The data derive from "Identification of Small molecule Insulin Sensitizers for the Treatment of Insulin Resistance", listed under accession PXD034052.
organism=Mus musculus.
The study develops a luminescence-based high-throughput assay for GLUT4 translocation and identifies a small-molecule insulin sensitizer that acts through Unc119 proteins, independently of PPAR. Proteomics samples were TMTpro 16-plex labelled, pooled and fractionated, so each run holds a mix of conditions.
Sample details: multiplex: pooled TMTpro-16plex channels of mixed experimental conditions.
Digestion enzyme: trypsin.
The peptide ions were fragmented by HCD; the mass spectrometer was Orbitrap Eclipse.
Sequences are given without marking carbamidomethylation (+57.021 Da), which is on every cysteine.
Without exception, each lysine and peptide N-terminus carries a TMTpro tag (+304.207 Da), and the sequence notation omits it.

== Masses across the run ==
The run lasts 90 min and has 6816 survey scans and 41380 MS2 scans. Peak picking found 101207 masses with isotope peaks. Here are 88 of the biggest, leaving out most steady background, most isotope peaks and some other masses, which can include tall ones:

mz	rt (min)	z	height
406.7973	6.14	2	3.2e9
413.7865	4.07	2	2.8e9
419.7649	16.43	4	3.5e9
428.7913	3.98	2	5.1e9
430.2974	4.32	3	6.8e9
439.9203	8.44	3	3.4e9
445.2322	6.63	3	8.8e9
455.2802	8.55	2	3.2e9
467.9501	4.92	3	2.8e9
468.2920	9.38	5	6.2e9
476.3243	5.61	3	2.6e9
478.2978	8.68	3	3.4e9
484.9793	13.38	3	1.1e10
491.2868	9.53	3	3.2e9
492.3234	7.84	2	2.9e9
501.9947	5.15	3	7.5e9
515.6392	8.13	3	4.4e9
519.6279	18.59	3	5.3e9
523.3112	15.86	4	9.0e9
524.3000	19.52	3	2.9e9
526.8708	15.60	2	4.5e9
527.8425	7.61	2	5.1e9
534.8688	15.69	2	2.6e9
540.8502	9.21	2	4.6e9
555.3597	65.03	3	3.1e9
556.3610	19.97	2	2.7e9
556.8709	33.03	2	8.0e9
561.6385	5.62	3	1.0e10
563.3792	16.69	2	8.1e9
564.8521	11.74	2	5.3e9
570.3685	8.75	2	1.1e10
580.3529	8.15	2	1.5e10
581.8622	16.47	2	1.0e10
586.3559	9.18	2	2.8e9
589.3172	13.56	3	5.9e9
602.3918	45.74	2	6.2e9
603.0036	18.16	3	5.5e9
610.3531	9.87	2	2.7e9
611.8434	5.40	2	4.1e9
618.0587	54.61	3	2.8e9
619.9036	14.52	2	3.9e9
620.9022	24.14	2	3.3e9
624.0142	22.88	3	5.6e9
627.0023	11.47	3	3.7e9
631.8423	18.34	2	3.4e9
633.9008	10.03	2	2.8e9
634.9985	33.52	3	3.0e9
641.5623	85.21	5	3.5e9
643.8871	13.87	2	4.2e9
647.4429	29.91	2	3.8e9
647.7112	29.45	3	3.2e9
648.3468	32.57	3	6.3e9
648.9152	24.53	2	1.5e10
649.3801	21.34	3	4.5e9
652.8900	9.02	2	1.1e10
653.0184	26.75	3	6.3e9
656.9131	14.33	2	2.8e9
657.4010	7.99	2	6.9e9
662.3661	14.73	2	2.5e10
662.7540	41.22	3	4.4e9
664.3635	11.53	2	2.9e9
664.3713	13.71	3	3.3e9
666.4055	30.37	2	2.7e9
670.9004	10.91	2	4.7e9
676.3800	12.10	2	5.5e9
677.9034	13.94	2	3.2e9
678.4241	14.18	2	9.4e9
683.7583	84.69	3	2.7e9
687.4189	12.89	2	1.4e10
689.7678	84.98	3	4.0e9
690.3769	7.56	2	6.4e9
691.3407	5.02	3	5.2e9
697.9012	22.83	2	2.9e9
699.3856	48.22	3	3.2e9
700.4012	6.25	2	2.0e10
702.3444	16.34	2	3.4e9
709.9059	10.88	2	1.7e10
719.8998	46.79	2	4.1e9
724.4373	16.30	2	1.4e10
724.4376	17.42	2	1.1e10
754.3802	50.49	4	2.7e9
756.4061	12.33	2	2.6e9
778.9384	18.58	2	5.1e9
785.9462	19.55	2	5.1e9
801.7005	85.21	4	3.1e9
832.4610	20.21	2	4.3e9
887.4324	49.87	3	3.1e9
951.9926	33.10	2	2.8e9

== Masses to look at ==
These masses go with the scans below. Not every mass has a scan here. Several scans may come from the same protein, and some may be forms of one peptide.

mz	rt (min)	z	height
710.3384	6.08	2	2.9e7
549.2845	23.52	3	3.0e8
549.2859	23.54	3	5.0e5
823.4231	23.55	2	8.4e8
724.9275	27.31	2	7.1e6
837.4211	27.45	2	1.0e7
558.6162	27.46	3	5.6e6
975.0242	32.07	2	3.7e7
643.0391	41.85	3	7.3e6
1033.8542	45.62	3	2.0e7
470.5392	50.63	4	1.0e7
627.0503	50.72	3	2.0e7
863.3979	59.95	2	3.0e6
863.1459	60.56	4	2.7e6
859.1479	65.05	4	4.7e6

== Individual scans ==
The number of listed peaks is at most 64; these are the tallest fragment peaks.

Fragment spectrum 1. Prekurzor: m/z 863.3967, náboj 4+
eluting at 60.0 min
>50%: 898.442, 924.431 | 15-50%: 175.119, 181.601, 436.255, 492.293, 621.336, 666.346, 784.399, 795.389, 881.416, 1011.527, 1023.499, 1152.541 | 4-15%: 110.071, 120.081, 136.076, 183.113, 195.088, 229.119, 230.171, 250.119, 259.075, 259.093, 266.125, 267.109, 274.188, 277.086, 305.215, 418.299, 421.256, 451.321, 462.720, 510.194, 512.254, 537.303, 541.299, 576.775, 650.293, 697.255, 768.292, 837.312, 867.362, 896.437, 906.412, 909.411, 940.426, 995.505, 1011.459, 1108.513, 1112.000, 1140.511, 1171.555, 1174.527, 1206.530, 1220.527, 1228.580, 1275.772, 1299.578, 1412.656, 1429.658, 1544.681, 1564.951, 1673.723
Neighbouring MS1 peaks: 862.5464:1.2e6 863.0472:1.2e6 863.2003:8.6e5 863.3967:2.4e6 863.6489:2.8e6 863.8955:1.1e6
Fragment annotation: y1 +R 175.12, y2 +V 274.19, y3 +F 421.26, y4 +A 492.29, y5 +E 621.34, y6 +Y 784.40, y7 +N 898.44, y8 +I 1011.53, y9 +C 1171.56, y10 +G 1228.58, y12 +SN 1429.66, y13 +D 1544.68, y14 +E 1673.72, b1 +M 436.26, b2 +T 537.30, b3 +E 666.35, b4 +E 795.39, b5 +E 924.43, b6 +V 1023.50, b7 +E 1152.54, b8 +M[Oxidation] 1299.58, b9 +L 1412.66, y7-NH3 881.42, y20-H2O^2+ 1140.51, b5-H2O 906.41, a5 896.44, a6 995.51, internal-GH 195.09, internal-EV 229.12, internal-EM[Oxidation]-H2O 259.08, internal-EE 259.09, internal-AGH 266.13, internal-HE 267.11, internal-EM[Oxidation] 277.09, imm H 110.07, imm F 120.08, imm Y 136.08, intact tag 305.22
Match: MTEEEVEM[Oxidation]LVAGHEDSNGCINYEAFVR as its M+1 isotope
ID confidence: 0.99

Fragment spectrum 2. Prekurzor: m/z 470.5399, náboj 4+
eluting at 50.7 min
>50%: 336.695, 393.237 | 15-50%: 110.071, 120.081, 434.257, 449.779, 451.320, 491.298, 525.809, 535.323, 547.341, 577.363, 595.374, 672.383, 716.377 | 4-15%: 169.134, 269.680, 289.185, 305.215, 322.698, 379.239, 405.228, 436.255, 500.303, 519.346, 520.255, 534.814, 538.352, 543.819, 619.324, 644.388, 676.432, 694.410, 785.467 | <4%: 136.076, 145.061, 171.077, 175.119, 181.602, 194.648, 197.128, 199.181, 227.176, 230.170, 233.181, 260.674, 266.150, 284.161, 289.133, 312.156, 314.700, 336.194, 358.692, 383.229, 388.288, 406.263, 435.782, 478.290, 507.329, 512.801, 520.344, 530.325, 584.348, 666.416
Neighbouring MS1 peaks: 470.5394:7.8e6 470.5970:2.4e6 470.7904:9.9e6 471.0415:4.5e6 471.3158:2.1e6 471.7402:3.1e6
Fragment annotation: y1 +K 451.32, y2 +S 538.35, y2^2+ 269.68, y3 +G 595.37, y7^2+ 491.30, b1 +M 436.26, b2 +V 535.32, b3 +H 672.38, b3^2+ 336.70, b4 +I 785.47, b4^2+ 393.24, b5^2+ +L 449.78, b6^2+ +T 500.30, b7^2+ +S 543.82, y2-H2O 520.34, y2-H2O^2+ 260.67, y3-H2O 577.36, y3-H2O^2+ 289.19, y4-H2O 676.43, b7-H2O^2+ 534.81, b8-H2O^2+ 584.35, a2 507.33, a3 644.39, internal-GS 145.06, internal-IL-CO 199.18, internal-IL 227.18, imm H 110.07, intact tag 305.22
Match: MVHILTSVVGSK
ID confidence: 0.99

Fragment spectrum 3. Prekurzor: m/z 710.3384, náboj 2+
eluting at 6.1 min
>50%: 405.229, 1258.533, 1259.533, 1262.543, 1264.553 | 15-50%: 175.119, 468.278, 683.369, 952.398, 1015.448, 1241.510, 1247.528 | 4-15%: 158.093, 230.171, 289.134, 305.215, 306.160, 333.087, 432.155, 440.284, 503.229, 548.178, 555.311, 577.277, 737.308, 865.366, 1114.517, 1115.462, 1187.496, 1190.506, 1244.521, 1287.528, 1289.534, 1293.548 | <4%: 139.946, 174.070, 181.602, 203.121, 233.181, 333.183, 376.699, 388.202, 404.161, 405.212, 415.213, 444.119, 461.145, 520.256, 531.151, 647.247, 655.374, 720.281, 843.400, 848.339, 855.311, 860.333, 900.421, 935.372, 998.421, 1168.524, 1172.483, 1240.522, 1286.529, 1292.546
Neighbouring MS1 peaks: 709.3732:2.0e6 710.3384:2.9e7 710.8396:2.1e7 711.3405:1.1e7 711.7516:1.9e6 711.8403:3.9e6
Fragment annotation: y1 +R 175.12, y2 +M 306.16, y3 +V 405.23, y4 +D 520.26, y5 +G 577.28, y6 +C 737.31, y7 +Q 865.37, y8 +S 952.40, b1 +Y 468.28, b2 +S 555.31, b3 +Q 683.37, b4 +C 843.40, b5 +G 900.42, b6 +D 1015.45, b7 +V 1114.52, y1-NH3 158.09, y2-NH3 289.13, y3-NH3 388.20, y4-NH3 503.23, y6-NH3 720.28, y7-NH3 848.34, y8-NH3 935.37, b6-NH3 998.42, a1 440.28, a3 655.37, internal-CGD 333.09, internal-CGDV 432.16, internal-QCGD 461.15, intact tag 305.22
Match: YSQCGDVMR
ID confidence: 0.99

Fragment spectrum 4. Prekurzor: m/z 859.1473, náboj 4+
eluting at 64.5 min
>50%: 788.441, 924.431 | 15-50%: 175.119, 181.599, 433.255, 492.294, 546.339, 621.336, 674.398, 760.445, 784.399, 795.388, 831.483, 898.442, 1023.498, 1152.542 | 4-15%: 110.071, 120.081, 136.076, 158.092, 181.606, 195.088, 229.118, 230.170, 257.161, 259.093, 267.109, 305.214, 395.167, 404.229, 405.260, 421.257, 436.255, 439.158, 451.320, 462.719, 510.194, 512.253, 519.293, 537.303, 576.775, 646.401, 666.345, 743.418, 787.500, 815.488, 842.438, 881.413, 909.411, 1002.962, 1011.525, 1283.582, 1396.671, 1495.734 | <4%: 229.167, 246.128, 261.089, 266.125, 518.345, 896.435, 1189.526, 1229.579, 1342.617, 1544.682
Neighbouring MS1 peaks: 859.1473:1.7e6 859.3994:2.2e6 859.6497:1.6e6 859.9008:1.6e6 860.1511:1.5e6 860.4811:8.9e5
Fragment annotation: y1 +R 175.12, y3 +FV 421.26, y4 +A 492.29, y5 +E 621.34, y6 +Y 784.40, y7 +N 898.44, y8 +I 1011.53, y11 +NGC 1342.62, y13 +DS 1544.68, b1 +M 436.26, b2 +T 537.30, b3 +E 666.35, b4 +E 795.39, b5 +E 924.43, b6 +V 1023.50, b7 +E 1152.54, b8 +M 1283.58, b9 +L 1396.67, b10 +V 1495.73, b15^2+ 1002.96, y1-NH3 158.09, y2-NH3 257.16, y3-NH3 404.23, y7-NH3 881.41, b2-H2O 519.29, a5 896.44, internal-GH 195.09, internal-EV 229.12, internal-EE 259.09, internal-EM 261.09, internal-AGH 266.13, internal-HE 267.11, internal-AGHE 395.17, internal-GHED 439.16, imm H 110.07, imm F 120.08, imm Y 136.08, intact tag 305.21
Match: MTEEEVEMLVAGHEDSNGCINYEAFVR
ID confidence: 0.99

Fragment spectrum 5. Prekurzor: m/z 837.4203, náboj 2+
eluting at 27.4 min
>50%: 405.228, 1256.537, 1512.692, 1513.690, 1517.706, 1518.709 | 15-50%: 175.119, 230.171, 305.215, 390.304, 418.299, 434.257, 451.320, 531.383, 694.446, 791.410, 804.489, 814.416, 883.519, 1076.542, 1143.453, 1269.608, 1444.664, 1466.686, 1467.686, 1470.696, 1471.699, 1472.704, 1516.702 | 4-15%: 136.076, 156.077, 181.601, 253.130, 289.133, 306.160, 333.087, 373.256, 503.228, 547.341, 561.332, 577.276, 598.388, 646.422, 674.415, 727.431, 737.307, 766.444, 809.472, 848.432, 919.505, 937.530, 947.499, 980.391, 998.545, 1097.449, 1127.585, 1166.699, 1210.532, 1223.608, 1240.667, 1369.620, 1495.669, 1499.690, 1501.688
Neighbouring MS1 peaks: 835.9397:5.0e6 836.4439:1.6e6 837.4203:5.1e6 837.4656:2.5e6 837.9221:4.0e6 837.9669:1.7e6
Against scan 3, this peptide measures about 254.16 Da heavier. The peaks in common include that scan's y1, y2, y3, y5 and y6. Shifted by that mass: that scan's b2 to 809.47 (b4 here), b3 to 937.53 (b5 here), b6 to 1269.61 (b8 here).
Fragment annotation: y1 +R 175.12, y2 +M 306.16, y3 +V 405.23, y5 +GD 577.28, y6 +C 737.31, y8 +S[Formyl]Q 980.39, y9 +Y 1143.45, y10 +L 1256.54, b1 +I 418.30, b2 +L 531.38, b3 +Y 694.45, b4 +S[Formyl] 809.47, b5 +Q 937.53, b8 +CGD 1269.61, y2-NH3 289.13, y4-NH3 503.23, a1 390.30, internal-CGD 333.09, imm Y 136.08, intact tag 305.22
Match: ILYS[Formyl]QCGDVMR
ID confidence: 0.90

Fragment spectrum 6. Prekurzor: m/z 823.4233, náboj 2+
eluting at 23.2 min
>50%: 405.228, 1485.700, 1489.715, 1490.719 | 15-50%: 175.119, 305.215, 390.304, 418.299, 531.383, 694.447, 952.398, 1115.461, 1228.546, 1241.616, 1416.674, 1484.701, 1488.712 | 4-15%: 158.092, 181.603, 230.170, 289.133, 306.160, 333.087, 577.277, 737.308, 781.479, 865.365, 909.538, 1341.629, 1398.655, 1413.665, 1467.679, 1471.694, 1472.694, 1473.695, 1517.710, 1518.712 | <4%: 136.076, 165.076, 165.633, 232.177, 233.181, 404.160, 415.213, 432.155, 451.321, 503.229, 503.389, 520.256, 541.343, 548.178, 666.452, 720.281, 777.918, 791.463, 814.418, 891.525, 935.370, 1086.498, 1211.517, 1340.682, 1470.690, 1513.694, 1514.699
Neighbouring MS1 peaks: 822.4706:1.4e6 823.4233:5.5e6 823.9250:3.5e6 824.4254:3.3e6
Relative to scan 5, the neutral mass is about 27.99 Da lighter. Recurring here: that scan's b1, b2, b3, y1, y2, y3, y5 and y6. Shifted by that mass: scan 5's b4 to 781.48, b5 to 909.54, b8 to 1241.62, y8 to 952.40, y9 to 1115.46.
Fragment annotation: y1 +R 175.12, y2 +M 306.16, y3 +V 405.23, y4 +D 520.26, y5 +G 577.28, y6 +C 737.31, y7 +Q 865.37, y8 +S 952.40, y9 +Y 1115.46, y10 +L 1228.55, b1 +I 418.30, b2 +L 531.38, b3 +Y 694.45, b4 +S 781.48, b5 +Q 909.54, b8 +CGD 1241.62, b9 +V 1340.68, y1-NH3 158.09, y2-NH3 289.13, y4-NH3 503.23, y6-NH3 720.28, y8-NH3 935.37, y10-NH3 1211.52, b5-H2O 891.53, a1 390.30, a2 503.39, a3 666.45, precursor-H2O^2+ 814.42, internal-CGD 333.09, internal-CGDV 432.16, imm Y 136.08, intact tag 305.22
Match: ILYSQCGDVMR
ID confidence: 0.99

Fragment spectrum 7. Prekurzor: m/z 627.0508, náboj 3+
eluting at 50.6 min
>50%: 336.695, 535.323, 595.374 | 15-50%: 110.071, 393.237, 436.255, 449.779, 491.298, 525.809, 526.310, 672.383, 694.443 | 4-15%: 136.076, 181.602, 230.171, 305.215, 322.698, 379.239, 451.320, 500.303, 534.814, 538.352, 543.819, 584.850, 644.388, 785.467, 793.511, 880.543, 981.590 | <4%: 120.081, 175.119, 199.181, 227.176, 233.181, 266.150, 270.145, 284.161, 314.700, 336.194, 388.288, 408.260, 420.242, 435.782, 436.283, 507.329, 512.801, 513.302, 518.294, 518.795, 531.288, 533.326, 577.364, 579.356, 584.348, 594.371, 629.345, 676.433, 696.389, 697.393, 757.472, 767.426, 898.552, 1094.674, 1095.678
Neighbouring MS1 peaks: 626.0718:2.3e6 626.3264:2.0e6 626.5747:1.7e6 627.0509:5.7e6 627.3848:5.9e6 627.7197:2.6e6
Same neutral mass as scan 2, at another charge and at about the same time. Recurring here: that scan's b4^2+, b5^2+, b6^2+, b7^2+, y1, y2, y3 and y7^2+.
Fragment annotation: y1 +K 451.32, y2 +S 538.35, y3 +G 595.37, y4 +V 694.44, y5 +V 793.51, y6 +S 880.54, y7 +T 981.59, y7^2+ 491.30, y8 +L 1094.67, b1 +M 436.26, b2 +V 535.32, b3 +H 672.38, b3^2+ 336.70, b4 +I 785.47, b4^2+ 393.24, b5 +L 898.55, b5^2+ 449.78, b6^2+ +T 500.30, b7^2+ +S 543.82, y3-H2O 577.36, y4-H2O 676.43, b7-H2O^2+ 534.81, b8-H2O^2+ 584.35, a1 408.26, a2 507.33, a3 644.39, a4 757.47, internal-IL-CO 199.18, internal-IL 227.18, imm H 110.07, intact tag 305.22, y8 isotope 1095.68
Match: MVHILTSVVGSK
ID confidence: 0.99

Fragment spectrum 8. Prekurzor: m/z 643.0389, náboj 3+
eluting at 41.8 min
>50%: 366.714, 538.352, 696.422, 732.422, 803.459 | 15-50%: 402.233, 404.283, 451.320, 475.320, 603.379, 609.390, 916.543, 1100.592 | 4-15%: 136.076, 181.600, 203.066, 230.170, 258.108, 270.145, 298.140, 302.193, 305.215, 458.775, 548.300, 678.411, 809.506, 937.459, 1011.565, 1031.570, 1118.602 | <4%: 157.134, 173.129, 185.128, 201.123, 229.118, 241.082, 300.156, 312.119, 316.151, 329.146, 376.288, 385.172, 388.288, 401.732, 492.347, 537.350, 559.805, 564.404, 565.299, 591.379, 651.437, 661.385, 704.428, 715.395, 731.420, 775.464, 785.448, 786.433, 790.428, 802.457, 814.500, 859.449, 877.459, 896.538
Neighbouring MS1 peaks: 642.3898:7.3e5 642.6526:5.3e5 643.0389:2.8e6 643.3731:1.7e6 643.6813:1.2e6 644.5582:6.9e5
Fragment annotation: y1 +K 451.32, y2 +S 538.35, y3 +A 609.39, y4 +S 696.42, y5 +L 809.51, y6 +S 896.54, y7 +D 1011.57, b1 +V 404.28, b2 +A 475.32, b3 +Q 603.38, b4 +E 732.42, b5 +A 803.46, b6 +I 916.54, b7 +D 1031.57, b8 +S 1118.60, y3-H2O 591.38, y4-H2O 678.41, b4-NH3 715.40, b5-H2O 785.45, b5-NH3 786.43, b8-H2O 1100.59, a1 376.29, a4 704.43, a5 775.46, internal-AI-CO 157.13, internal-SL-CO 173.13, internal-AI 185.13, internal-SL 201.12, internal-DS 203.07, internal-ID 229.12, internal-QE 258.11, internal-IDS-H2O 298.14, internal-AID 300.16, internal-IDS 316.15, internal-AQE 329.15, intact tag 305.22
Match: VAQEAIDSLSASK
ID confidence: 0.99

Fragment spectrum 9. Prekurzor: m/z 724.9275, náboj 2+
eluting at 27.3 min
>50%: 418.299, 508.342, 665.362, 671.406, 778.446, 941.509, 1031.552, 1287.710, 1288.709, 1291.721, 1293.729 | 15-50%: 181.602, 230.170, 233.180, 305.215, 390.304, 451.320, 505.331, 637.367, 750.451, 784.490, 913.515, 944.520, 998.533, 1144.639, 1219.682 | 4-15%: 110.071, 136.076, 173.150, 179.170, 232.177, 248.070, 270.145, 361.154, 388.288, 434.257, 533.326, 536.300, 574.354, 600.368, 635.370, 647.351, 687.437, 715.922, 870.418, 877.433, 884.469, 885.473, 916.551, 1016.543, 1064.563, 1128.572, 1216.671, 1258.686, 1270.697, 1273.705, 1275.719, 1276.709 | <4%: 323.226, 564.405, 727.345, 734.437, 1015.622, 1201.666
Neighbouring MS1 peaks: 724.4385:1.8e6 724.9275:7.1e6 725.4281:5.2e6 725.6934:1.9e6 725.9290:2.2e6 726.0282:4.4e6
Fragment annotation: y1 +K 451.32, y2 +G 508.34, y3 +Y 671.41, y4 +L 784.49, y5 +C 944.52, y6 +S 1031.55, b1 +L 418.30, b2 +S 505.33, b3 +C 665.36, b4 +L 778.45, b5 +Y 941.51, b6 +G 998.53, b3-H2O 647.35, a1 390.30, a3 637.37, a4 750.45, a5 913.52, precursor-H2O^2+ 715.92, internal-SC 248.07, internal-SCL 361.15, imm Y 136.08, intact tag 305.22
Match: LSCLYGK
ID confidence: 0.99

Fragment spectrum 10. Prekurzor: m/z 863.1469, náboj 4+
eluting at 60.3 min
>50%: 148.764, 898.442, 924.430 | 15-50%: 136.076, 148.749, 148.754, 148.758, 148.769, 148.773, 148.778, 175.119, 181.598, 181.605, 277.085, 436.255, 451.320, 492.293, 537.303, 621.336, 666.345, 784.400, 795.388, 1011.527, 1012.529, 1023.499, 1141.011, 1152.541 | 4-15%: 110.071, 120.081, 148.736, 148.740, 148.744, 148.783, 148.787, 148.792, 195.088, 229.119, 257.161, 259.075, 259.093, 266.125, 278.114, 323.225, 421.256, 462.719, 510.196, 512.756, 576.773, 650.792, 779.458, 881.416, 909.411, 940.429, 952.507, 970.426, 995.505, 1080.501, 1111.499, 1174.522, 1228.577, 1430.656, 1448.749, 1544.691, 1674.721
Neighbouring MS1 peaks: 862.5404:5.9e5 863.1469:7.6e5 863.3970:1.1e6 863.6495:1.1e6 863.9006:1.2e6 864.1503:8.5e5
Relative to scan 4, the neutral mass is about 16.00 Da heavier. Shared peaks include that scan's y1, y3, y4, y5, y6, y7, y8 and y13.
Fragment annotation: y1 +R 175.12, y3 +FV 421.26, y4 +A 492.29, y5 +E 621.34, y6 +Y 784.40, y7 +N 898.44, y8 +I 1011.53, y10 +GC 1228.58, y13 +DSN 1544.69, b1 +M 436.26, b2 +T 537.30, b3 +E 666.35, b4 +E 795.39, b5 +E 924.43, b6 +V 1023.50, b7 +E 1152.54, b17^2+ 1111.50, y2-NH3 257.16, y7-NH3 881.42, y20-NH3^2+ 1141.01, a6 995.51, internal-GH 195.09, internal-EV 229.12, internal-EM[Oxidation]-H2O 259.08, internal-EE 259.09, internal-AGH 266.13, internal-EM[Oxidation] 277.09, internal-NY 278.11, imm H 110.07, imm F 120.08, imm Y 136.08, y8 isotope 1012.53
Match: MTEEEVEM[Oxidation]LVAGHEDSNGCINYEAFVR
ID confidence: 0.99

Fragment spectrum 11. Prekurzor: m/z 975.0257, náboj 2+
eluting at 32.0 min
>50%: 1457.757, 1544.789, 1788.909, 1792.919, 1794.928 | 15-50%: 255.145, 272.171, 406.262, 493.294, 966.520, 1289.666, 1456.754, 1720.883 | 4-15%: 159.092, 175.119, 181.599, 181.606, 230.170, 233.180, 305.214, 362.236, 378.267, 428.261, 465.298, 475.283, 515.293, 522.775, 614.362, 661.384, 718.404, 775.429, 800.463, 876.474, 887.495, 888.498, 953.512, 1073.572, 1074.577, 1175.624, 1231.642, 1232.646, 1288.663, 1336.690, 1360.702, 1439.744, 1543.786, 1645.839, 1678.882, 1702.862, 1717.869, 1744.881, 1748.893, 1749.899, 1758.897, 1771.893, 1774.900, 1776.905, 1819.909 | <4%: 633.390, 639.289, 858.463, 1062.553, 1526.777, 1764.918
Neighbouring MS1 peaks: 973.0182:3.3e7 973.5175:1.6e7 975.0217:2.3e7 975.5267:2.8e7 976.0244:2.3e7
Fragment annotation: y1 +R 175.12, y2 +P 272.17, y4 +GV 428.26, y5 +S 515.29, y6 +V 614.36, y8 +SV 800.46, y9 +S 887.50, y10 +W 1073.57, y12 +GT 1231.64, y13 +G 1288.66, y15 +PA 1456.75, y16 +S 1543.79, b1 +T 406.26, b2 +S 493.29, b4 +PA 661.38, b5 +G 718.40, b6 +G 775.43, b7 +T 876.47, b8 +W 1062.55, y2-NH3 255.15, b2-H2O 475.28, b7-H2O 858.46, a1 378.27, a2 465.30, a4 633.39, imm W 159.09, intact tag 305.21
Match: TSPAGGTWSSVVSGVPR
ID confidence: 0.99

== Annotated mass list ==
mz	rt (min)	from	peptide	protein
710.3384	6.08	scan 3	YSQCGDVMR	Myl6
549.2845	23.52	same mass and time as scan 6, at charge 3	ILYSQCGDVMR	Myl6
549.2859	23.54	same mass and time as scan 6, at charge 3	ILYSQCGDVMR	Myl6
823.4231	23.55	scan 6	ILYSQCGDVMR	Myl6
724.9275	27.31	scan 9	LSCLYGK	Kyat3
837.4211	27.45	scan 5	ILYS[Formyl]QCGDVMR	Myl6
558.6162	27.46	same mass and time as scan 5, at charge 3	ILYS[Formyl]QCGDVMR	Myl6
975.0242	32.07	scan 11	TSPAGGTWSSVVSGVPR	Atxn2
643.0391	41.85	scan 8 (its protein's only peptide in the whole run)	VAQEAIDSLSASK	Dstyk (rests on one peptide)
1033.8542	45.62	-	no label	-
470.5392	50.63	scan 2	MVHILTSVVGSK	Atxn2
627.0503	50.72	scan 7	MVHILTSVVGSK	Atxn2
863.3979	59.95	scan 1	MTEEEVEM[Oxidation]LVAGHEDSNGCINYEAFVR as its M+1 isotope	Myl6
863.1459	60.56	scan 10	MTEEEVEM[Oxidation]LVAGHEDSNGCINYEAFVR	Myl6
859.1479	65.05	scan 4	MTEEEVEMLVAGHEDSNGCINYEAFVR	Myl6

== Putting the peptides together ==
- Scans 1, 3, 4, 5, 6 and 10: 3 peptides of Myosin light polypeptide 6 (Myl6, Q60605). These scans cover residues 27-37 and 120-146 of its 151 residues.
- Scans 2, 7 and 11: 2 peptides of Ataxin-2 (Atxn2, O70305). These scans cover residues 238-249 and 635-651 of its 1285 residues.